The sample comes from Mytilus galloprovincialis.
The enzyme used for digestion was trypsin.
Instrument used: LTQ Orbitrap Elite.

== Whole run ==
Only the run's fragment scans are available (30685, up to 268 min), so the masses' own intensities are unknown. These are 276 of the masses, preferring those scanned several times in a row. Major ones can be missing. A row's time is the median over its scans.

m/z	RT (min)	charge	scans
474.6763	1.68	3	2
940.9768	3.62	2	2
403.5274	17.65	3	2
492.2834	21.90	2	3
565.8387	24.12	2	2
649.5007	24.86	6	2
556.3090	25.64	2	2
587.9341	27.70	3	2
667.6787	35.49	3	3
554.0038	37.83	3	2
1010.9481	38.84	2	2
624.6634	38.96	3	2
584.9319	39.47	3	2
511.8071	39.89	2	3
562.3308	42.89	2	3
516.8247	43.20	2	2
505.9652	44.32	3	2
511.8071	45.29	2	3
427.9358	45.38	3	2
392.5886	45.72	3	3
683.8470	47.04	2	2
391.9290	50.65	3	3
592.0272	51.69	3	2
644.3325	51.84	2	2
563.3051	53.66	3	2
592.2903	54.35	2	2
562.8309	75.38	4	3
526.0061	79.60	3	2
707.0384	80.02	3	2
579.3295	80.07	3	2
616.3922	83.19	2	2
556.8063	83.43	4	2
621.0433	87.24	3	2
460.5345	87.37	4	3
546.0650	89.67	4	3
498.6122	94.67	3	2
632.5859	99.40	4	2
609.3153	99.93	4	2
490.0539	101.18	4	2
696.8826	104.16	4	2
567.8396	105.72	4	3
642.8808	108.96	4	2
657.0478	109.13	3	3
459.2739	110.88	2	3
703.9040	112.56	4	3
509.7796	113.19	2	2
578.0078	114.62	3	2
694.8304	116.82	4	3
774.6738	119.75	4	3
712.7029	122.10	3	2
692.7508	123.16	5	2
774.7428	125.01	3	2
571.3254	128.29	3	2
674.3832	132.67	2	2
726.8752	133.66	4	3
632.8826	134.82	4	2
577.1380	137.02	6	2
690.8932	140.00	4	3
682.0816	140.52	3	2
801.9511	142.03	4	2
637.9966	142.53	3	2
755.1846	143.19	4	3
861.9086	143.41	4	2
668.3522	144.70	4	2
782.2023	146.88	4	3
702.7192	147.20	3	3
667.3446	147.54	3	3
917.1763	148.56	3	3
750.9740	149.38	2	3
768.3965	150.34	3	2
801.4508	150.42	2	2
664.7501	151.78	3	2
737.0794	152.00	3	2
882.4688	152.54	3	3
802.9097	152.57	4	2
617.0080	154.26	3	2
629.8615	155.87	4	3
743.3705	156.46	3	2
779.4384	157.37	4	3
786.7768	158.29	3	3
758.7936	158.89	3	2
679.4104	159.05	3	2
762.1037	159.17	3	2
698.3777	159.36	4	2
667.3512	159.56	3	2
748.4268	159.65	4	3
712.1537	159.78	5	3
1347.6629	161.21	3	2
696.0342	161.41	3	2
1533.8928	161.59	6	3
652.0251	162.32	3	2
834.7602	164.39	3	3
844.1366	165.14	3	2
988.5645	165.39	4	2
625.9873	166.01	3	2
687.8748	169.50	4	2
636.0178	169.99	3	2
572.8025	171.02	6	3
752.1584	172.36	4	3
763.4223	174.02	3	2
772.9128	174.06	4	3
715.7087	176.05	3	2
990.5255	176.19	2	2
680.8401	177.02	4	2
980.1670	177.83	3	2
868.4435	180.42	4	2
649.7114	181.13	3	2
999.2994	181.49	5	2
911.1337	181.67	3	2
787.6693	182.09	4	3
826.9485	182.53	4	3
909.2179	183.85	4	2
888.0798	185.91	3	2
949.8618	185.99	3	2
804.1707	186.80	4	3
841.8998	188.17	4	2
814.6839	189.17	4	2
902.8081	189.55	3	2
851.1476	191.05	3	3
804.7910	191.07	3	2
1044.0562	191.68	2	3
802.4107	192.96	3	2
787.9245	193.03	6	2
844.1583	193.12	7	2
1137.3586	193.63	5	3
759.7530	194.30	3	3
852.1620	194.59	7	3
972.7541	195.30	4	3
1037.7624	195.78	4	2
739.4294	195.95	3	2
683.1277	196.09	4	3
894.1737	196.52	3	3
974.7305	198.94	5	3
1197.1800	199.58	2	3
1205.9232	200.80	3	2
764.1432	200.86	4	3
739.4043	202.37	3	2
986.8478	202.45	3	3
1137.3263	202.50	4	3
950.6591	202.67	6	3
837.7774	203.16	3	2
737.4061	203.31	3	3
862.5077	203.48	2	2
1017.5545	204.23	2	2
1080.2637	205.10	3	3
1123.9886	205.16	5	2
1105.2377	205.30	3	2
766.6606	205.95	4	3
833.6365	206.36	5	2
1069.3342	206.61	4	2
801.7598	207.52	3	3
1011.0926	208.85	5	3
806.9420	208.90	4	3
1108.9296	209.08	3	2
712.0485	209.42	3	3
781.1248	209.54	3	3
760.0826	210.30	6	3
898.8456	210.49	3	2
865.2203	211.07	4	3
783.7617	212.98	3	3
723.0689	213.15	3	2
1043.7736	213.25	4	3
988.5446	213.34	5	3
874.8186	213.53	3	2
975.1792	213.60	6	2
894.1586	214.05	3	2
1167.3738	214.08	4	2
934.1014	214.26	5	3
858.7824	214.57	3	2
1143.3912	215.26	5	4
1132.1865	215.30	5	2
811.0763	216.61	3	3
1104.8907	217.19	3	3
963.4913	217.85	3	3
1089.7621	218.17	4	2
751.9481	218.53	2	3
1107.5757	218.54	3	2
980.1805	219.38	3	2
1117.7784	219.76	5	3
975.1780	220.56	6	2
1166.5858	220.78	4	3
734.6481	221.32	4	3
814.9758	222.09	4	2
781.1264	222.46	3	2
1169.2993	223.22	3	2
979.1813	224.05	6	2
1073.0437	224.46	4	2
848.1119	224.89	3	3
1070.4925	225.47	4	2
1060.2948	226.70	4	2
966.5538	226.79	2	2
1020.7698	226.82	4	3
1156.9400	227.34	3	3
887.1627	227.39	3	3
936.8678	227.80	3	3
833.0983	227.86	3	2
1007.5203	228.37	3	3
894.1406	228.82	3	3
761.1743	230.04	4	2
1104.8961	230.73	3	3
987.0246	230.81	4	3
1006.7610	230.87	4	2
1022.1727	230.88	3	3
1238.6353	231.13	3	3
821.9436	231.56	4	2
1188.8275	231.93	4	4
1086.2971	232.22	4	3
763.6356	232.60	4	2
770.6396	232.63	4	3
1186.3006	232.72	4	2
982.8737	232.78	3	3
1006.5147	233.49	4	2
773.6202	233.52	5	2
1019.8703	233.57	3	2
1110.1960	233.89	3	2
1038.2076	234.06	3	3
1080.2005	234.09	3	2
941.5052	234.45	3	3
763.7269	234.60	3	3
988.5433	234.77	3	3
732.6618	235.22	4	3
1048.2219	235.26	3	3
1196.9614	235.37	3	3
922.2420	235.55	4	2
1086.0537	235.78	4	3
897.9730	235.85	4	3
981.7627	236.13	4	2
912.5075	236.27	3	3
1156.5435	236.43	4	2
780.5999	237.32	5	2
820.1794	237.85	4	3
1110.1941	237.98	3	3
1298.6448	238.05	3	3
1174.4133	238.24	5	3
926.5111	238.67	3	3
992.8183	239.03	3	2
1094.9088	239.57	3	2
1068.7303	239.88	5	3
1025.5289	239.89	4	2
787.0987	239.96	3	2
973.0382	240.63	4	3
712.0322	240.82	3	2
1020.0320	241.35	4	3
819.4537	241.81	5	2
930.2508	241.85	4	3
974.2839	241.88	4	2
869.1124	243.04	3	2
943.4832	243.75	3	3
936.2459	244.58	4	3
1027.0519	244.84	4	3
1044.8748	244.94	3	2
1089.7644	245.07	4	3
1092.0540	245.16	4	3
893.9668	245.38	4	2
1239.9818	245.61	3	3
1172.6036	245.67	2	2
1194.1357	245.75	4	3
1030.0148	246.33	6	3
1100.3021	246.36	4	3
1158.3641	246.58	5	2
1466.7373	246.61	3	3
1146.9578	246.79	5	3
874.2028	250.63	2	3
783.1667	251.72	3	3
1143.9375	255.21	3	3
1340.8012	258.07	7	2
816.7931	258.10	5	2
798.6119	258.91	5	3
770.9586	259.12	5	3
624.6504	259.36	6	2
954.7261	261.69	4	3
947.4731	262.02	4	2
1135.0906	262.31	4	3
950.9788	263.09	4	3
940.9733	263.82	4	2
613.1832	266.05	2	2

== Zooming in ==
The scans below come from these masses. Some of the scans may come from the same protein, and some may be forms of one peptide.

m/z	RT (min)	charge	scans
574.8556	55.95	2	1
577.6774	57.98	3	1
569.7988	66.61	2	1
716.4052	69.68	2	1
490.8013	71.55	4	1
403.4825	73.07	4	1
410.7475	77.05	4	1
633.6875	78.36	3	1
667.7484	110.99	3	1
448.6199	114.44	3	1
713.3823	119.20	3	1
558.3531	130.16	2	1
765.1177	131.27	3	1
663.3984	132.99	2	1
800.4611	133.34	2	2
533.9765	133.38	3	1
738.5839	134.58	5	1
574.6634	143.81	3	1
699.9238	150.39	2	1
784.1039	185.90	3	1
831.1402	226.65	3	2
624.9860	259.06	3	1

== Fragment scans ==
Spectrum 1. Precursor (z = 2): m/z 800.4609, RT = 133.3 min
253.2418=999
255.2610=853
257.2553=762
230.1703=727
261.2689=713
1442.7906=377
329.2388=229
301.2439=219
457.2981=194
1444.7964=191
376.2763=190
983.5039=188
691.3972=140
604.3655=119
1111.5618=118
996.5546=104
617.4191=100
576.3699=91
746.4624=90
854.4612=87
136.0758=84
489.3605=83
Top hit: [TMT6plex]-VQFSYEQLK[TMT6plex]
Posterior probability: 99%
From: Transgelin (MGAL_10B011673, A0A8B6E9J1)
Assigned peaks: 136.0758 -> immonium Y | 230.1703 -> cleaved tag | 301.2439 -> a1 | 329.2388 -> b1 | 376.2763 -> y1 | 457.2981 -> b2 | 489.3605 -> y2 | 576.3699 -> a3 | 604.3655 -> b3 | 617.4191 -> y3 | 691.3972 -> b4 | 746.4624 -> y4 | 854.4612 -> b5 | 983.5039 -> b6 | 996.5546 -> y6 | 1111.5618 -> b7

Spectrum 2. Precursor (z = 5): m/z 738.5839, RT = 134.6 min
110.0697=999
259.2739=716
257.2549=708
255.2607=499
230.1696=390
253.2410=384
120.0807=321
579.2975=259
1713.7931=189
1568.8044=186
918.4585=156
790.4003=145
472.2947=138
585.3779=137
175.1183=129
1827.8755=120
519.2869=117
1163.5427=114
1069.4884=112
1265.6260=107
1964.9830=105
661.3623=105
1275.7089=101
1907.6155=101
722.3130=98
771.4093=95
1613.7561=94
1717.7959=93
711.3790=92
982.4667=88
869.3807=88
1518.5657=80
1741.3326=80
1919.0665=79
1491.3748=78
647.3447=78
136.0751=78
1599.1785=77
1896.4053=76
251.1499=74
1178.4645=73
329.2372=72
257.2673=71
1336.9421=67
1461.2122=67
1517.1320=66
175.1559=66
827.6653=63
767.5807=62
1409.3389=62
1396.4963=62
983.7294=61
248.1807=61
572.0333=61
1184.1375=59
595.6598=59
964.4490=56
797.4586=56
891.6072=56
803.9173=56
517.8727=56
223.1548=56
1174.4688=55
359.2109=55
Top hit: [TMT6plex]-FSDK[TMT6plex]PEMQFHLTDYTDK[TMT6plex]QEAASAVSR
Posterior probability: 90%
From: VWFA domain-containing protein (MGAL_10B052808, A0A8B6CB10)
Assigned peaks: 110.0697 -> immonium H | 120.0807 -> immonium F | 136.0751 -> immonium Y | 175.1183 -> y1 | 230.1696 -> cleaved tag | 519.2869 -> y5 | 579.2975 -> b3 | 647.3447 -> b7^2 | 661.3623 -> y7 | 711.3790 -> b8^2 | 790.4003 -> y8 | 918.4585 -> y9 | 1275.7089 -> y10 | 1568.8044 -> b9

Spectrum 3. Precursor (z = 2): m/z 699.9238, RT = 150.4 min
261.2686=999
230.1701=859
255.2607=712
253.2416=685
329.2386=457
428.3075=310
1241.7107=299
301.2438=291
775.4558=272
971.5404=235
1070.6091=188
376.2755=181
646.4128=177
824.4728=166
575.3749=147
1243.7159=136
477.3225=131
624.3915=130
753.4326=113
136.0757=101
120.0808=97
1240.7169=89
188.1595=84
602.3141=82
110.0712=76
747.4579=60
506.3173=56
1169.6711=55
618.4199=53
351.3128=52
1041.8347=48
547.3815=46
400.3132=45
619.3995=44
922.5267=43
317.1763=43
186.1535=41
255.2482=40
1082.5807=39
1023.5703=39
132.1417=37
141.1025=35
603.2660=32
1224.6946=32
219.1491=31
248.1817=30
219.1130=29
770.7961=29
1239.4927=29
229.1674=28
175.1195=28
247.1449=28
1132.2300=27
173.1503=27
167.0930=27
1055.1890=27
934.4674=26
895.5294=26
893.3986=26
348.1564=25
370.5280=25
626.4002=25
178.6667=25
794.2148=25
Top hit: [TMT6plex]-VVFAEFTK[TMT6plex]
Posterior probability: 99%
From: High mobility group protein B1 (MGAL_10B077304, A0A8B6H1K1)
Assigned peaks: 120.0808 -> immonium F | 230.1701 -> cleaved tag | 301.2438 -> a1 | 329.2386 -> b1 | 348.1564 -> internal FAE | 376.2755 -> y1 | 400.3132 -> a2 | 428.3075 -> b2 | 477.3225 -> y2 | 547.3815 -> a3 | 575.3749 -> b3 | 618.4199 -> a4 | 624.3915 -> y3 | 646.4128 -> b4 | 747.4579 -> a5 | 753.4326 -> y4 | 775.4558 -> b5 | 824.4728 -> y5 | 922.5267 -> b6 | 971.5404 -> y6 | 1023.5703 -> b7 | 1070.6091 -> y7

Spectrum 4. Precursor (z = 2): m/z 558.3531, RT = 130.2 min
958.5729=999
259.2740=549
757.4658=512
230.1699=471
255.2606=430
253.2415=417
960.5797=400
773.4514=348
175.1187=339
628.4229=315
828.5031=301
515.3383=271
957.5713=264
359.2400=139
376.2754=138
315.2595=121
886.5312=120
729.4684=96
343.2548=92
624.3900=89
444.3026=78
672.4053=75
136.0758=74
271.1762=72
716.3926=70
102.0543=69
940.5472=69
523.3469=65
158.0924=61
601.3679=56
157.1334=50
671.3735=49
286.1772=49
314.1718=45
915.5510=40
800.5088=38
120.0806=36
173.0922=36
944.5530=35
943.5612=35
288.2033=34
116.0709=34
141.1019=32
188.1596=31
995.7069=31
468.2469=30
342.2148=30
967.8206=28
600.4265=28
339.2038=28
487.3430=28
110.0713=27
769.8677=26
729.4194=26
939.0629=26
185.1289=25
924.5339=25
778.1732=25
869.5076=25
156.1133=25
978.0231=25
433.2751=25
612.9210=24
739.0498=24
Top hit: [TMT6plex]-ITALEALR
Posterior probability: 99%
From: calcium/calmodulin-dependent protein kinase (MGAL_10B033051, A0A8B6CT41)
Assigned peaks: 102.0543 -> immonium E | 158.0924 -> y1-NH3 | 175.1187 -> y1 | 230.1699 -> cleaved tag | 271.1762 -> y2-NH3 | 286.1772 -> internal TAL | 288.2033 -> y2 | 314.1718 -> internal ALE | 315.2595 -> a1 | 342.2148 -> y3-NH3 | 343.2548 -> b1 | 359.2400 -> y3 | 444.3026 -> b2 | 487.3430 -> a3 | 515.3383 -> b3 | 600.4265 -> a4 | 601.3679 -> y5 | 628.4229 -> b4 | 672.4053 -> y6 | 729.4684 -> a5 | 757.4658 -> b5 | 773.4514 -> y7 | 800.5088 -> a6 | 828.5031 -> b6

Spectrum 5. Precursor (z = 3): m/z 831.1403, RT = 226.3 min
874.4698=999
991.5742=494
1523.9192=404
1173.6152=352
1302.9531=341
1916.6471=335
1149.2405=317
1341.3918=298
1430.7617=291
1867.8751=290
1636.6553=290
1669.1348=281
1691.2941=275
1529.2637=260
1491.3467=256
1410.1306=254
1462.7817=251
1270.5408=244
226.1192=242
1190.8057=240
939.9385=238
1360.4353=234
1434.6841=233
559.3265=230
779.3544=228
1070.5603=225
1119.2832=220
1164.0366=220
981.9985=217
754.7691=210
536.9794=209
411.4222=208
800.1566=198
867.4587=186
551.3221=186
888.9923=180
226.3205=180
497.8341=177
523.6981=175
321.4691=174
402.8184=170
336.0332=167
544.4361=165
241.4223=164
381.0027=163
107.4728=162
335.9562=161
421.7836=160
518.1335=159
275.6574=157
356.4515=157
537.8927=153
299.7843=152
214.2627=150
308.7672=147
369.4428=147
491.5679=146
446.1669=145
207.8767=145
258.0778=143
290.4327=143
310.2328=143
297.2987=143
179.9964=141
Top hit: [TMT6plex]-ITDLSDLADITIPQIYNK[TMT6plex]
Posterior probability: 55%
From: ESCRT-I complex subunit MVB12 (MGAL_10B057970, A0A8B6E1K8), if the peptide is right
Assigned peaks: 559.3265 -> b3 | 874.4698 -> b6 | 991.5742 -> y6 | 1173.6152 -> b9

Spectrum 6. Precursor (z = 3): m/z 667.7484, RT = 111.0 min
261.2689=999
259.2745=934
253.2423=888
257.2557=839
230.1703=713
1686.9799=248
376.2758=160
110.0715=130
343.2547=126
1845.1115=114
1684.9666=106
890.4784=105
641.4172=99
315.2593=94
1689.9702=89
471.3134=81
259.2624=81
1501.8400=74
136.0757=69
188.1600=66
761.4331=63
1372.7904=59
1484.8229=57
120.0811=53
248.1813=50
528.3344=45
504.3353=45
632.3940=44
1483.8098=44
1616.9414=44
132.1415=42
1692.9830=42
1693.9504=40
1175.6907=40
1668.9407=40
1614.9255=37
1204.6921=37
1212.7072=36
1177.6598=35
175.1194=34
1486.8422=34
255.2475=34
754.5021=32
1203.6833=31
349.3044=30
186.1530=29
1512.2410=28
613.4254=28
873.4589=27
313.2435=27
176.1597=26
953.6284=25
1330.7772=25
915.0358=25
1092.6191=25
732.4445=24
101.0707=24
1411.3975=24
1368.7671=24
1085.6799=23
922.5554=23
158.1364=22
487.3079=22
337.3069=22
Top hit: [TMT6plex]-LQGILK[TMT6plex]EEQQK[TMT6plex]
Posterior probability: 90%
From: DDHD domain-containing protein (MGAL_10B037013, A0A8B6D6E9)
Assigned peaks: 101.0707 -> immonium Q | 230.1703 -> cleaved tag | 315.2593 -> a1 | 343.2547 -> b1 | 376.2758 -> y1 | 471.3134 -> b2 | 487.3079 -> y2-NH3 | 504.3353 -> y2 | 528.3344 -> b3 | 613.4254 -> a4 | 632.3940 -> y3 | 641.4172 -> b4 | 754.5021 -> b5 | 761.4331 -> y4 | 873.4589 -> y5-NH3 | 890.4784 -> y5

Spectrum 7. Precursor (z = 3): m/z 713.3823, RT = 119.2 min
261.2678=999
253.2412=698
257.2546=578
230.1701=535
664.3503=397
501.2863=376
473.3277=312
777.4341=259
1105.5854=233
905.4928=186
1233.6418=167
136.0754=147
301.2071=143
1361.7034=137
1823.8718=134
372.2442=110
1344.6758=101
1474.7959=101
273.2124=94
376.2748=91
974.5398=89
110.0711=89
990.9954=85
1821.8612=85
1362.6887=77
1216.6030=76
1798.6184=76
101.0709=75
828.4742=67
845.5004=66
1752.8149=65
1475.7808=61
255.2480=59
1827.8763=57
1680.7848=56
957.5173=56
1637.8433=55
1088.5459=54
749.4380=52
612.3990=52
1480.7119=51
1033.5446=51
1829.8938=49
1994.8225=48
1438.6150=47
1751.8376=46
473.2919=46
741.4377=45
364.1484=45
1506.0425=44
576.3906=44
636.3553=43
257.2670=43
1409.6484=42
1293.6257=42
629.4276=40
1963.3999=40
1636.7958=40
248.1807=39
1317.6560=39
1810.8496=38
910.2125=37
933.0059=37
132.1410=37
Top hit: [TMT6plex]-AAEYLQQMESERPK[TMT6plex]
Posterior probability: 99%
From: Actin-modulator (MGAL_10B082711, A0A8B6HGI4)
Assigned peaks: 101.0709 -> immonium Q | 136.0754 -> immonium Y | 230.1701 -> cleaved tag | 273.2124 -> a1 | 301.2071 -> b1 | 364.1484 -> internal AEY | 372.2442 -> b2 | 376.2748 -> y1 | 473.2919 -> a3 | 473.3277 -> y2 | 501.2863 -> b3 | 612.3990 -> y3-NH3 | 629.4276 -> y3 | 636.3553 -> a4 | 664.3503 -> b4 | 741.4377 -> y4-NH3 | 749.4380 -> a5 | 777.4341 -> b5 | 828.4742 -> y5-NH3 | 845.5004 -> y5 | 905.4928 -> b6 | 957.5173 -> y6-NH3 | 974.5398 -> y6 | 1033.5446 -> b7 | 1105.5854 -> y7 | 1233.6418 -> y8 | 1293.6257 -> b9 | 1344.6758 -> y9-NH3 | 1361.7034 -> y9 | 1474.7959 -> y10 | 1637.8433 -> y11

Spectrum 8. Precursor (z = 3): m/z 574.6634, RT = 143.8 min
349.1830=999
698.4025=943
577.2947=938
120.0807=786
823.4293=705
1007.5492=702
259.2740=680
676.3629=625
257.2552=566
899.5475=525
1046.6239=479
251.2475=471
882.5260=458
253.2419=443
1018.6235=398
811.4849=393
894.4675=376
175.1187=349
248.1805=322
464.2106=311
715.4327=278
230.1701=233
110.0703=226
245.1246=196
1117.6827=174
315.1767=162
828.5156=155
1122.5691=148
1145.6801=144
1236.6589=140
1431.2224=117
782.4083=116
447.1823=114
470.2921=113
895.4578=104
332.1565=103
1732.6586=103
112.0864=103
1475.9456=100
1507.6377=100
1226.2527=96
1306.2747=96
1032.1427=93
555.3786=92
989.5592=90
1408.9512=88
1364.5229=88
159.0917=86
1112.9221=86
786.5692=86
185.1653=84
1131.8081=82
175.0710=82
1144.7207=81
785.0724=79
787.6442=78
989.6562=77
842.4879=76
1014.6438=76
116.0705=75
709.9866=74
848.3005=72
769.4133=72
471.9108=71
Top hit: [TMT6plex]-TRIDLAFVIDSSR
Posterior probability: 99%
From: VWFA domain-containing protein (MGAL_10B052808, A0A8B6CB10)
Assigned peaks: 112.0864 -> immonium R-NH3 | 120.0807 -> immonium F | 175.0710 -> internal SS | 175.1187 -> y1 | 230.1701 -> cleaved tag | 245.1246 -> y2-NH3 | 332.1565 -> y3-NH3 | 349.1830 -> y3 | 447.1823 -> y4-NH3 | 464.2106 -> y4 | 470.2921 -> b2-NH3 | 577.2947 -> y5 | 676.3629 -> y6 | 698.4025 -> b4-NH3 | 715.4327 -> b4 | 811.4849 -> b5-NH3 | 823.4293 -> y7 | 828.5156 -> b5 | 882.5260 -> b6-NH3 | 894.4675 -> y8 | 899.5475 -> b6 | 1007.5492 -> y9 | 1018.6235 -> a7 | 1046.6239 -> b7 | 1122.5691 -> y10 | 1145.6801 -> b8

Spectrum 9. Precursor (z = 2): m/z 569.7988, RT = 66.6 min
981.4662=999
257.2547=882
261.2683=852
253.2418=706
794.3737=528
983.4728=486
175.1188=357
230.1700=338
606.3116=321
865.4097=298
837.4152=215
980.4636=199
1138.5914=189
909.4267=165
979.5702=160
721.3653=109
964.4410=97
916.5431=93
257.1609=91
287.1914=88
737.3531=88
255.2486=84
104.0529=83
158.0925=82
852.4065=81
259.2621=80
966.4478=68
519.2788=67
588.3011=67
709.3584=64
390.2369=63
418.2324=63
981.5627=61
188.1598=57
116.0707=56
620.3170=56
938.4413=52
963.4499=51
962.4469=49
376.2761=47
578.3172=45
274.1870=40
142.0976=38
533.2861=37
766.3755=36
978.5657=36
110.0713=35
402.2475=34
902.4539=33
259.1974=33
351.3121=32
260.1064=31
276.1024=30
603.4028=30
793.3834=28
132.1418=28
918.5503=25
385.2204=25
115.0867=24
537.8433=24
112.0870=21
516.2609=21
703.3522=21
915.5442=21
Top hit: [TMT6plex]-GMTSMGAVR
Posterior probability: 99%
From: Transgelin (MGAL_10B011673, A0A8B6E9J1)
Assigned peaks: 104.0529 -> immonium M | 112.0870 -> immonium R-NH3 | 158.0925 -> y1-NH3 | 175.1188 -> y1 | 230.1700 -> cleaved tag | 257.1609 -> y2-NH3 | 259.1974 -> a1 | 260.1064 -> internal MGA | 274.1870 -> y2 | 276.1024 -> internal SMG | 287.1914 -> b1 | 385.2204 -> y4-NH3 | 390.2369 -> a2 | 402.2475 -> y4 | 418.2324 -> b2 | 516.2609 -> y5-NH3 | 519.2788 -> b3 | 533.2861 -> y5 | 578.3172 -> a4 | 588.3011 -> b4-H2O | 606.3116 -> b4 | 620.3170 -> y6 | 703.3522 -> y7-H2O | 709.3584 -> a5 | 721.3653 -> y7 | 737.3531 -> b5 | 766.3755 -> a6 | 794.3737 -> b6 | 837.4152 -> a7 | 852.4065 -> y8 | 865.4097 -> b7 | 1138.5914 -> precursor

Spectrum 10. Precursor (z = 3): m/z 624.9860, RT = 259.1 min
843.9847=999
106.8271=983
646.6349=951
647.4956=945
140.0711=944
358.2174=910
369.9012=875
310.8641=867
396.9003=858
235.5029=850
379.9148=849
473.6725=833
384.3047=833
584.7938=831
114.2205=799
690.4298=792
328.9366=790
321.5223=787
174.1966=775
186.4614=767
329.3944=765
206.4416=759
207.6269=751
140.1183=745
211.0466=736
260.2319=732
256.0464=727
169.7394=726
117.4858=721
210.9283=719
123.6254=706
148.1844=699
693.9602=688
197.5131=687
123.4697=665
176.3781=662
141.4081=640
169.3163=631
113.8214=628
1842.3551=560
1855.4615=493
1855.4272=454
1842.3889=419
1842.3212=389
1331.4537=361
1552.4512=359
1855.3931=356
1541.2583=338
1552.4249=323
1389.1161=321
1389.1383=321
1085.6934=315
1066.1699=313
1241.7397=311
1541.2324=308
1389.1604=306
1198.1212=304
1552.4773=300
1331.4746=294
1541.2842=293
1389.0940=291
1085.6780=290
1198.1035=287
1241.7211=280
Top hit: unassigned

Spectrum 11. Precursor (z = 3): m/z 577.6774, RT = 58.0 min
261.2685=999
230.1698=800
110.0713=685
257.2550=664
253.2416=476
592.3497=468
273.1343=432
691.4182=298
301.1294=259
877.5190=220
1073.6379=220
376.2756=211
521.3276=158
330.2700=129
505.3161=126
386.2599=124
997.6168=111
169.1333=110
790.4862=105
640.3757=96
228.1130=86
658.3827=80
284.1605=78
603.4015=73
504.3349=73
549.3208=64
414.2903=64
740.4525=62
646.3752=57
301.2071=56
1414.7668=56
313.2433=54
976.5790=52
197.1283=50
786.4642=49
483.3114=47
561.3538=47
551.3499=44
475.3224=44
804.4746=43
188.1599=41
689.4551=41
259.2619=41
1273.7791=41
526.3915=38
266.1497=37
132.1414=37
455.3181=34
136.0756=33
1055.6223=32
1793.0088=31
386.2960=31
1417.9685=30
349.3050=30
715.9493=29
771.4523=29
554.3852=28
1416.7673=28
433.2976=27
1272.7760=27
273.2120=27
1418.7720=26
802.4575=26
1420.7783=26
Top hit: HYK[TMT6plex]PVSVVSEK[TMT6plex]
Posterior probability: 99%
From: Actin-modulator (MGAL_10B082711, A0A8B6HGI4)
Assigned peaks: 110.0713 -> immonium H | 136.0756 -> immonium Y | 230.1698 -> cleaved tag | 266.1497 -> internal PVS-H2O | 273.1343 -> a2 | 284.1605 -> internal PVS | 301.1294 -> b2 | 376.2756 -> y1 | 505.3161 -> y2 | 554.3852 -> internal K[TMT6plex]PV | 592.3497 -> y3 | 640.3757 -> b3-H2O | 658.3827 -> b3 | 691.4182 -> y4 | 715.9493 -> y9^2 | 790.4862 -> y5 | 877.5190 -> y6 | 976.5790 -> y7 | 1055.6223 -> y8-H2O | 1073.6379 -> y8

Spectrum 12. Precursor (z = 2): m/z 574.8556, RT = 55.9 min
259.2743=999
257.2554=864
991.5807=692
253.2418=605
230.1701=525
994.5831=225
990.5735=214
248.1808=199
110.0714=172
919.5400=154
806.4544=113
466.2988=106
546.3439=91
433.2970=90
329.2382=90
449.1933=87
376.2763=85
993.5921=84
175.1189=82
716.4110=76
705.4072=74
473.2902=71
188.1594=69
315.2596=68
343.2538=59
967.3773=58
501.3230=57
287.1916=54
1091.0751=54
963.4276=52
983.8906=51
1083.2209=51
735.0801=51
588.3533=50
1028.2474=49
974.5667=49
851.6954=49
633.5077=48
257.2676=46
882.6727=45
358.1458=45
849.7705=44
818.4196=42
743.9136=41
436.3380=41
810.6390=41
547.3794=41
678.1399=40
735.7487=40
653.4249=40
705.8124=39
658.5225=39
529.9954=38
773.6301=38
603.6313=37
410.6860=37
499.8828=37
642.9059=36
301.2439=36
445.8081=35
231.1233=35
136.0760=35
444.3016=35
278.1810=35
Top hit: [TMT6plex]-LTGSQGK[TMT6plex]
Posterior probability: 90%
From: VWFA domain-containing protein (MGAL_10B052808, A0A8B6CB10)
Assigned peaks: 230.1701 -> cleaved tag | 315.2596 -> a1 | 343.2538 -> b1 | 376.2763 -> y1 | 433.2970 -> y2 | 444.3016 -> b2 | 501.3230 -> b3 | 588.3533 -> b4 | 705.4072 -> y5 | 716.4110 -> b5 | 806.4544 -> y6

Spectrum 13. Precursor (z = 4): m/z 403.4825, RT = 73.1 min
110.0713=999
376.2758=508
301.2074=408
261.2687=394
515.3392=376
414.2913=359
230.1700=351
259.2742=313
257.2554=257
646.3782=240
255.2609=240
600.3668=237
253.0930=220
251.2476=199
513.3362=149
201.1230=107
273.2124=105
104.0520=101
Top hit: [TMT6plex]-ALTMHDISHK[TMT6plex]
Posterior probability: 99%
From: Glycine--tRNA ligase (MGAL_10B063688, A0A8B6D126)
Assigned peaks: 104.0520 -> immonium M | 110.0713 -> immonium H | 201.1230 -> internal IS | 230.1700 -> cleaved tag | 253.0930 -> internal HD | 273.2124 -> a1 | 301.2074 -> b1 | 376.2758 -> y1 | 414.2913 -> b2 | 513.3362 -> y2 | 515.3392 -> b3 | 600.3668 -> y3 | 646.3782 -> b4

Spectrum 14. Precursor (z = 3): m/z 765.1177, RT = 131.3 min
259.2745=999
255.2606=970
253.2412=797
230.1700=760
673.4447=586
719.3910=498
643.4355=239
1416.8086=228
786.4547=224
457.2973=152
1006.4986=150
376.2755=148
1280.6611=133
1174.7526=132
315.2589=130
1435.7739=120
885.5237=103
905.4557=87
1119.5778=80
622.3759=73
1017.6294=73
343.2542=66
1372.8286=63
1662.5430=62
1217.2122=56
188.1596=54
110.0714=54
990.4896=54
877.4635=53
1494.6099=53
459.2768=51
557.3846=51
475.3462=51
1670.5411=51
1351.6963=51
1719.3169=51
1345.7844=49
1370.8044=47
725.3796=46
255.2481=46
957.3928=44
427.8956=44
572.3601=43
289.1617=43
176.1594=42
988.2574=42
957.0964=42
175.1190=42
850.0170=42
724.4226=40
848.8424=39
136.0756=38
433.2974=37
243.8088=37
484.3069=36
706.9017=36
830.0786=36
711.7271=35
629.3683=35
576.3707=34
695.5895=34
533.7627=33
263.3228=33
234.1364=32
Top hit: [TMT6plex]-LNFN[Deamidated]GETIGSK[TMT6plex]PTVK[TMT6plex]
Posterior probability: 98%
From: Transgelin (MGAL_10B011673, A0A8B6E9J1)
Assigned peaks: 230.1700 -> cleaved tag | 315.2589 -> a1 | 343.2542 -> b1 | 376.2755 -> y1 | 457.2973 -> b2 | 475.3462 -> y2 | 576.3707 -> a3 | 673.4447 -> y4 | 719.3910 -> b4 | 877.4635 -> a6 | 905.4557 -> b6 | 1006.4986 -> b7 | 1119.5778 -> b8 | 1174.7526 -> y7

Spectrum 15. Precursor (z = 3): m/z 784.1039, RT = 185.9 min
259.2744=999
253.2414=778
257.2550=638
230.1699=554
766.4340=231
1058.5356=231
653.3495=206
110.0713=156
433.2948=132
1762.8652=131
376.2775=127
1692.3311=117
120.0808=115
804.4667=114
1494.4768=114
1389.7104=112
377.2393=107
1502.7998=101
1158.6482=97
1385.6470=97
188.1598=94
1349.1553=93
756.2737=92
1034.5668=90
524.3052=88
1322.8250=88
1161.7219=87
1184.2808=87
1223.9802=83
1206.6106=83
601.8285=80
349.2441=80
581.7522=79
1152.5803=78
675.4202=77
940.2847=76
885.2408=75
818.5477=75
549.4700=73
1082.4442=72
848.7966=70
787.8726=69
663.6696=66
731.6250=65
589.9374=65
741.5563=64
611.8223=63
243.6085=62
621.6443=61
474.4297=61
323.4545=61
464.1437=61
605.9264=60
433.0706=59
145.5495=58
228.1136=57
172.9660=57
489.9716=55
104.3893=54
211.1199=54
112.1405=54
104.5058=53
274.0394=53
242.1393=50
Top hit: [TMT6plex]-FFELYEMK[TMT6plex]EEIGK[TMT6plex]
Posterior probability: 99%
From: calcium/calmodulin-dependent protein kinase (MGAL_10B033051, A0A8B6CT41)
Assigned peaks: 120.0808 -> immonium F | 230.1699 -> cleaved tag | 349.2441 -> a1 | 376.2775 -> y1 | 377.2393 -> b1 | 433.2948 -> y2 | 524.3052 -> b2 | 653.3495 -> b3 | 675.4202 -> y4 | 766.4340 -> b4 | 804.4667 -> y5 | 1058.5356 -> b6 | 1161.7219 -> y6

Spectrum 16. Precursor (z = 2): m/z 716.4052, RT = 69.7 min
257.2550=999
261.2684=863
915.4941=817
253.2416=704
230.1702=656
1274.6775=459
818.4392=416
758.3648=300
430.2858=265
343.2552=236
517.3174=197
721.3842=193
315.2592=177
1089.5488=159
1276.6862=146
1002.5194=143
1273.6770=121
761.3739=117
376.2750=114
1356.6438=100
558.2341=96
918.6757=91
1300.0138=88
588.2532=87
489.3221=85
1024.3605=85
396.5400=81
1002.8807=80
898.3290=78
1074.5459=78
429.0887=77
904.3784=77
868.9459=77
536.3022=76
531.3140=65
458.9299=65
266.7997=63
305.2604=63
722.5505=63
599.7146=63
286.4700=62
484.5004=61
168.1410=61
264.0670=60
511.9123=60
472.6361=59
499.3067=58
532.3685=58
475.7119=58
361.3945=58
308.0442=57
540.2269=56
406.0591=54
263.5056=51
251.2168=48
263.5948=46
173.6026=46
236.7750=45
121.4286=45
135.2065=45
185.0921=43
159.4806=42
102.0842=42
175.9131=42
Top hit: [TMT6plex]-LSSPPGQC[Carbamidomethyl]K[TMT6plex]
Posterior probability: 99%
From: a variant or close relative of Poly [ADP-ribose] polymerase (MGAL_10B087409, A0A8B6D7V5)
Assigned peaks: 230.1702 -> cleaved tag | 315.2592 -> a1 | 343.2552 -> b1 | 376.2750 -> y1 | 430.2858 -> b2 | 489.3221 -> a3 | 499.3067 -> b3-H2O | 517.3174 -> b3 | 536.3022 -> y2 | 721.3842 -> y4 | 818.4392 -> y5 | 915.4941 -> y6 | 1002.5194 -> y7 | 1089.5488 -> y8

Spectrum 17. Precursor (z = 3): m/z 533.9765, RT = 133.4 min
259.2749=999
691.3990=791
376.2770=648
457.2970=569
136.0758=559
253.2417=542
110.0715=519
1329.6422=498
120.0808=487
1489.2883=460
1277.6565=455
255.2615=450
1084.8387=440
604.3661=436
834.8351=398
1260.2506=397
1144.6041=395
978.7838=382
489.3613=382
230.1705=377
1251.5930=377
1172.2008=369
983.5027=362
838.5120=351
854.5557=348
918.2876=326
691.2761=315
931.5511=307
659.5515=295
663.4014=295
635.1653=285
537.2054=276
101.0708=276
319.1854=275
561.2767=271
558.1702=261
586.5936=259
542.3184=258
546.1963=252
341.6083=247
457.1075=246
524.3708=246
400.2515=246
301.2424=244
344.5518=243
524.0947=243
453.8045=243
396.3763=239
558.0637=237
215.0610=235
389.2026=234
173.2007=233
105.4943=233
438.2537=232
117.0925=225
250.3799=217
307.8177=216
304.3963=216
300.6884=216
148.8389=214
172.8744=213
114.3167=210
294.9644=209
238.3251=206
Same neutral mass as scan 1, in a different charge state and at about the same time. Recurring here: that scan's b2, b3, b4, b6, y1 and y2.
Top hit: [TMT6plex]-VQFSYEQLK[TMT6plex]
Posterior probability: 99%
From: Transgelin (MGAL_10B011673, A0A8B6E9J1)
Assigned peaks: 101.0708 -> immonium Q | 120.0808 -> immonium F | 136.0758 -> immonium Y | 230.1705 -> cleaved tag | 301.2424 -> a1 | 376.2770 -> y1 | 457.2970 -> b2 | 489.3613 -> y2 | 604.3661 -> b3 | 663.4014 -> a4 | 691.3990 -> b4 | 983.5027 -> b6

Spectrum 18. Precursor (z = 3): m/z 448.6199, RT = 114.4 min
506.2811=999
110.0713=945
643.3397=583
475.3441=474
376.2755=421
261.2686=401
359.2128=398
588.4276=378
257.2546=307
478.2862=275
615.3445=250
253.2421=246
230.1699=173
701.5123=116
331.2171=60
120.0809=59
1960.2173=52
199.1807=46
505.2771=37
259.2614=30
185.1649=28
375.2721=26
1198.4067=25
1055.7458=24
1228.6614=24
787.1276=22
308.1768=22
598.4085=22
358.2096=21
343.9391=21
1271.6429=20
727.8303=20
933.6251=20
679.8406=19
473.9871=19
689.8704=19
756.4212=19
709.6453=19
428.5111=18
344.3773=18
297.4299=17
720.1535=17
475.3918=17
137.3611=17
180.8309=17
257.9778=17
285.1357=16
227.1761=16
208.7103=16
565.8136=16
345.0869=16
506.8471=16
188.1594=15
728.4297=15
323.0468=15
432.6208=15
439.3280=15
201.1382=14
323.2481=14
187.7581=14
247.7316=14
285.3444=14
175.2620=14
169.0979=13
Top hit: [TMT6plex]-EFHLLVK[TMT6plex]
Posterior probability: 98%
From: Glycine--tRNA ligase (MGAL_10B063688, A0A8B6D126)
Assigned peaks: 110.0713 -> immonium H | 120.0809 -> immonium F | 199.1807 -> internal LL-CO | 227.1761 -> internal LL | 230.1699 -> cleaved tag | 285.1357 -> internal FH | 331.2171 -> a1 | 359.2128 -> b1 | 376.2755 -> y1 | 475.3441 -> y2 | 478.2862 -> a2 | 506.2811 -> b2 | 588.4276 -> y3 | 615.3445 -> a3 | 643.3397 -> b3 | 701.5123 -> y4 | 728.4297 -> a4 | 756.4212 -> b4

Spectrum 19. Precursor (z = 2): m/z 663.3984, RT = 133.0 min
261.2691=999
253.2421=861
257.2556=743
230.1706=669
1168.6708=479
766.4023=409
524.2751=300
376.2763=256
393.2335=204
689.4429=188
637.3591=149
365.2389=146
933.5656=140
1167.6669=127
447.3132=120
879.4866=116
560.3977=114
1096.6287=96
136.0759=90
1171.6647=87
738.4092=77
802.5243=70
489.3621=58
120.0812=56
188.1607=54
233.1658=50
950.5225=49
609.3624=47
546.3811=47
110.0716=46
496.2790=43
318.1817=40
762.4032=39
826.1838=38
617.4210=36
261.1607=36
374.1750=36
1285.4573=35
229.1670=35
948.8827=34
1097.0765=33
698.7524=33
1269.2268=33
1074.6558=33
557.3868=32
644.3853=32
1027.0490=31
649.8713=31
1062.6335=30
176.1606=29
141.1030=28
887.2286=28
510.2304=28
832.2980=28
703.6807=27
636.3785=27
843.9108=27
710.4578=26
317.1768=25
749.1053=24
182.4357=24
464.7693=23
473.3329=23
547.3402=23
Top hit: [TMT6plex]-YMIEIAK[TMT6plex]
Posterior probability: 99%
From: IST1 homolog (MGAL_10B034749, A0A8B6EWB6)
Assigned peaks: 136.0759 -> immonium Y | 230.1706 -> cleaved tag | 365.2389 -> a1 | 374.1750 -> internal MIE | 376.2763 -> y1 | 393.2335 -> b1 | 447.3132 -> y2 | 496.2790 -> a2 | 524.2751 -> b2 | 560.3977 -> y3 | 609.3624 -> a3 | 637.3591 -> b3 | 689.4429 -> y4 | 738.4092 -> a4 | 766.4023 -> b4 | 802.5243 -> y5 | 879.4866 -> b5 | 933.5656 -> y6 | 950.5225 -> b6

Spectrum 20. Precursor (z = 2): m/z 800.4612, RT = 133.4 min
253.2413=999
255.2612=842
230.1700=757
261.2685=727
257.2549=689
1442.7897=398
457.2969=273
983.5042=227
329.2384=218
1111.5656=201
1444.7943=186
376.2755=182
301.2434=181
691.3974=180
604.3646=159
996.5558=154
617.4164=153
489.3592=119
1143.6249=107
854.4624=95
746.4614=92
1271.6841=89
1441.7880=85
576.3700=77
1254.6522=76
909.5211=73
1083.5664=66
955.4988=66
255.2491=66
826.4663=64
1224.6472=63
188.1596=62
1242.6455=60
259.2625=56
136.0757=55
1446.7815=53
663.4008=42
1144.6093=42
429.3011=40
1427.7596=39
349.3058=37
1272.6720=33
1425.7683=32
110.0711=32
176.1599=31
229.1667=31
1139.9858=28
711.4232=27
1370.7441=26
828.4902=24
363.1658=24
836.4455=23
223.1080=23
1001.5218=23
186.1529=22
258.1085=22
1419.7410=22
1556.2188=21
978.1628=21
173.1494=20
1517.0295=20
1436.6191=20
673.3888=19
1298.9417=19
Same neutral mass as scan 17, at another charge and at about the same time. The peaks in common include scan 17's b2, b3, b4, b6, y1 and y2.
Top hit: [TMT6plex]-VQFSYEQLK[TMT6plex]
Posterior probability: 99%
From: Transgelin (MGAL_10B011673, A0A8B6E9J1)
Assigned peaks: 136.0757 -> immonium Y | 230.1700 -> cleaved tag | 301.2434 -> a1 | 329.2384 -> b1 | 363.1658 -> internal QFS | 376.2755 -> y1 | 429.3011 -> a2 | 457.2969 -> b2 | 489.3592 -> y2 | 576.3700 -> a3 | 604.3646 -> b3 | 617.4164 -> y3 | 663.4008 -> a4 | 673.3888 -> b4-H2O | 691.3974 -> b4 | 746.4614 -> y4 | 826.4663 -> a5 | 836.4455 -> b5-H2O | 854.4624 -> b5 | 909.5211 -> y5 | 983.5042 -> b6 | 996.5558 -> y6 | 1083.5664 -> a7 | 1111.5656 -> b7 | 1143.6249 -> y7 | 1224.6472 -> b8 | 1254.6522 -> y8-NH3 | 1271.6841 -> y8

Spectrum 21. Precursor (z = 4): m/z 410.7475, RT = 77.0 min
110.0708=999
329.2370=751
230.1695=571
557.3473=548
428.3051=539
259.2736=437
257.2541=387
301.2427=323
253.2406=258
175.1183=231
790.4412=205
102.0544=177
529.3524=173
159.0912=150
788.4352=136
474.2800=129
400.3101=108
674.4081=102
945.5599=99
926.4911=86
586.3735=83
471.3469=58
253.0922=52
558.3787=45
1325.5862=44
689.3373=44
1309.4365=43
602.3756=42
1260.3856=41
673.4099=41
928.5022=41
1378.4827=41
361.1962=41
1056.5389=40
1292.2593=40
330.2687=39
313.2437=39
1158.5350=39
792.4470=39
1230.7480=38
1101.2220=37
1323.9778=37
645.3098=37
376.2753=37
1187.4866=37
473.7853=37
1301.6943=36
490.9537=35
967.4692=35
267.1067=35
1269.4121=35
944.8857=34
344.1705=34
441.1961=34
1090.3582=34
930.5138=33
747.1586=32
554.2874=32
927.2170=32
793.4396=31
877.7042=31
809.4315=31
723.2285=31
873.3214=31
Top hit: [TMT6plex]-VVEHDK[TMT6plex]LWR
Posterior probability: 99%
From: serine--tRNA ligase (MGAL_10B017460, A0A8B6DXE5)
Assigned peaks: 102.0544 -> immonium E | 110.0708 -> immonium H | 159.0912 -> immonium W | 175.1183 -> y1 | 230.1695 -> cleaved tag | 253.0922 -> internal HD | 267.1067 -> internal EH | 301.2427 -> a1 | 329.2370 -> b1 | 344.1705 -> y2-NH3 | 361.1962 -> y2 | 400.3101 -> a2 | 428.3051 -> b2 | 471.3469 -> internal K[TMT6plex]L | 473.7853 -> y5^2 | 474.2800 -> y3 | 529.3524 -> a3 | 557.3473 -> b3 | 586.3735 -> internal DK[TMT6plex]L | 809.4315 -> b5

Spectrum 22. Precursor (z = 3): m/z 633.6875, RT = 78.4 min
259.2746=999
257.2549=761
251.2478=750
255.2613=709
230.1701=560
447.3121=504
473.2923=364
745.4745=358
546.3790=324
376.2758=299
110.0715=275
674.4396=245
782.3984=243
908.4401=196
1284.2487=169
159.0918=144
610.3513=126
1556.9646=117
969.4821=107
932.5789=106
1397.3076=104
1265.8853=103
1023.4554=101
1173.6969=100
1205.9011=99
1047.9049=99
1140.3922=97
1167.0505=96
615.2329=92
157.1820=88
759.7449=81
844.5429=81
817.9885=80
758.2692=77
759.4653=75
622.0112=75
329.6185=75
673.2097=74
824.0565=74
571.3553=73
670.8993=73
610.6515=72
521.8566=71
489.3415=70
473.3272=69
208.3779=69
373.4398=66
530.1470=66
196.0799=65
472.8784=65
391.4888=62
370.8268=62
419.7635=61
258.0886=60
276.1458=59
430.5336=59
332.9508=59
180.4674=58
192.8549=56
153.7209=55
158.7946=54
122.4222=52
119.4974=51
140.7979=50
Top hit: K[TMT6plex]DHGDWSVAQVAK[TMT6plex]
Posterior probability: 95%
From: High mobility group protein B1 (MGAL_10B077304, A0A8B6H1K1)
Assigned peaks: 110.0715 -> immonium H | 159.0918 -> immonium W | 230.1701 -> cleaved tag | 376.2758 -> y1 | 447.3121 -> y2 | 473.2923 -> b2 | 546.3790 -> y3 | 610.3513 -> b3 | 674.4396 -> y4 | 745.4745 -> y5 | 782.3984 -> b5 | 844.5429 -> y6

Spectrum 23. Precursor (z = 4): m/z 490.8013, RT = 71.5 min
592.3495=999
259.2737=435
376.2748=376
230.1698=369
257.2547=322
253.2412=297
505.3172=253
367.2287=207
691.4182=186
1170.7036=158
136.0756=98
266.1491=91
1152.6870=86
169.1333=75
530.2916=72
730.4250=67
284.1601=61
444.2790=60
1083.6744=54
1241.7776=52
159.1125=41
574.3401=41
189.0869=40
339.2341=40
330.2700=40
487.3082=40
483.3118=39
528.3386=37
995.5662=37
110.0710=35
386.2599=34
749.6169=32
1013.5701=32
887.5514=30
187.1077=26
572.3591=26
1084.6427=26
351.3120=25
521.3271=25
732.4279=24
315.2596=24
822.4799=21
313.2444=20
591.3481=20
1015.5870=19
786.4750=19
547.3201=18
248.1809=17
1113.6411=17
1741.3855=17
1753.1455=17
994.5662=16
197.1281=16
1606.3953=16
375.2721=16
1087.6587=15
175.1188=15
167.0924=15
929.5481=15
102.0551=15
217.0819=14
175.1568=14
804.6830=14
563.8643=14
Against scan 11, this peptide measures about 229.17 Da heavier. Recurring here: scan 11's y1, y2, y3 and y4. Shifted by that mass: that scan's b2 to 530.2916, b3 to 887.5514.
Top hit: [TMT6plex]-HYK[TMT6plex]PVSVVSEK[TMT6plex]
Posterior probability: 99%
From: Actin-modulator (MGAL_10B082711, A0A8B6HGI4)
Assigned peaks: 102.0551 -> immonium E | 110.0710 -> immonium H | 136.0756 -> immonium Y | 159.1125 -> internal VS-CO | 169.1333 -> internal PV-CO | 187.1077 -> internal VS | 189.0869 -> internal SE-CO | 197.1281 -> internal PV | 217.0819 -> internal SE | 230.1698 -> cleaved tag | 266.1491 -> internal PVS-H2O | 284.1601 -> internal PVS | 339.2341 -> a1 | 367.2287 -> b1 | 376.2748 -> y1 | 444.2790 -> b3^2 | 487.3082 -> y2-H2O | 505.3172 -> y2 | 521.3271 -> internal YK[TMT6plex] | 530.2916 -> b2 | 574.3401 -> y3-H2O | 592.3495 -> y3 | 691.4182 -> y4 | 887.5514 -> b3 | 1083.6744 -> b5 | 1152.6870 -> b6-H2O | 1170.7036 -> b6

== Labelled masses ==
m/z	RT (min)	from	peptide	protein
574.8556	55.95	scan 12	[TMT6plex]-LTGSQGK[TMT6plex]	VWFA domain-containing protein (A0A8B6CB10)
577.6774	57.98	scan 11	HYK[TMT6plex]PVSVVSEK[TMT6plex]	Actin-modulator (A0A8B6HGI4)
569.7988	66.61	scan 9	[TMT6plex]-GMTSMGAVR	Transgelin (A0A8B6E9J1)
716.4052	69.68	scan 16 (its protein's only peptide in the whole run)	[TMT6plex]-LSSPPGQC[Carbamidomethyl]K[TMT6plex]	a variant or close relative of Poly [ADP-ribose] polymerase (A0A8B6D7V5) (rests on one peptide)
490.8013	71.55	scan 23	[TMT6plex]-HYK[TMT6plex]PVSVVSEK[TMT6plex]	Actin-modulator (A0A8B6HGI4)
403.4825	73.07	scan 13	[TMT6plex]-ALTMHDISHK[TMT6plex]	Glycine--tRNA ligase (A0A8B6D126)
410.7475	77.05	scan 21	[TMT6plex]-VVEHDK[TMT6plex]LWR	serine--tRNA ligase (A0A8B6DXE5)
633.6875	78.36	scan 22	K[TMT6plex]DHGDWSVAQVAK[TMT6plex]	High mobility group protein B1 (A0A8B6H1K1)
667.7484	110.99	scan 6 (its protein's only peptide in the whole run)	[TMT6plex]-LQGILK[TMT6plex]EEQQK[TMT6plex]	DDHD domain-containing protein (A0A8B6D6E9) (rests on one peptide)
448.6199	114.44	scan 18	[TMT6plex]-EFHLLVK[TMT6plex]	Glycine--tRNA ligase (A0A8B6D126)
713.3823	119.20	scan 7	[TMT6plex]-AAEYLQQMESERPK[TMT6plex]	Actin-modulator (A0A8B6HGI4)
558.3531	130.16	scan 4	[TMT6plex]-ITALEALR	calcium/calmodulin-dependent protein kinase (A0A8B6CT41)
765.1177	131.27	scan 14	[TMT6plex]-LNFN[Deamidated]GETIGSK[TMT6plex]PTVK[TMT6plex]	Transgelin (A0A8B6E9J1)
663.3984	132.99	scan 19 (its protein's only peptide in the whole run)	[TMT6plex]-YMIEIAK[TMT6plex]	IST1 homolog (A0A8B6EWB6) (rests on one peptide)
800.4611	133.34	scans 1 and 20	[TMT6plex]-VQFSYEQLK[TMT6plex]	Transgelin (A0A8B6E9J1)
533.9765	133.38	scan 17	[TMT6plex]-VQFSYEQLK[TMT6plex]	Transgelin (A0A8B6E9J1)
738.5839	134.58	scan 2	[TMT6plex]-FSDK[TMT6plex]PEMQFHLTDYTDK[TMT6plex]QEAASAVSR	VWFA domain-containing protein (A0A8B6CB10)
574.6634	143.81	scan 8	[TMT6plex]-TRIDLAFVIDSSR	VWFA domain-containing protein (A0A8B6CB10)
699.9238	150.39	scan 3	[TMT6plex]-VVFAEFTK[TMT6plex]	High mobility group protein B1 (A0A8B6H1K1)
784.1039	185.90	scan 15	[TMT6plex]-FFELYEMK[TMT6plex]EEIGK[TMT6plex]	calcium/calmodulin-dependent protein kinase (A0A8B6CT41)
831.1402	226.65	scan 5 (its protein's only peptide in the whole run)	[TMT6plex]-ITDLSDLADITIPQIYNK[TMT6plex] (uncertain)	ESCRT-I complex subunit MVB12 (A0A8B6E1K8), if the peptide is right (rests on one peptide)
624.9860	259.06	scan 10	unknown	-

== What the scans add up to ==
- Scans 1, 9, 14, 17 and 20: 3 peptides of Transgelin (MGAL_10B011673, A0A8B6E9J1). These scans cover residues 162-170, 309-317 and 404-418 of its 614 residues.
- Scans 2, 8 and 12: 3 peptides of VWFA domain-containing protein (MGAL_10B052808, A0A8B6CB10). These scans cover residues 34-46, 159-165 and 306-331 of its 443 residues.
- Scans 3 and 22: 2 peptides of High mobility group protein B1 (MGAL_10B077304, A0A8B6H1K1). These scans cover residues 35-42 and 117-129 of its 205 residues.
- Scans 4 and 15: 2 peptides of calcium/calmodulin-dependent protein kinase (MGAL_10B033051, A0A8B6CT41). These scans cover residues 9-21 and 260-267 of its 492 residues.
- Scans 7, 11 and 23: 2 peptides of Actin-modulator (MGAL_10B082711, A0A8B6HGI4). These scans cover residues 220-233 and 345-355 of its 367 residues.
- Scans 13 and 18: 2 peptides of Glycine--tRNA ligase (MGAL_10B063688, A0A8B6D126). These scans cover residues 628-634 and 639-648 of its 736 residues.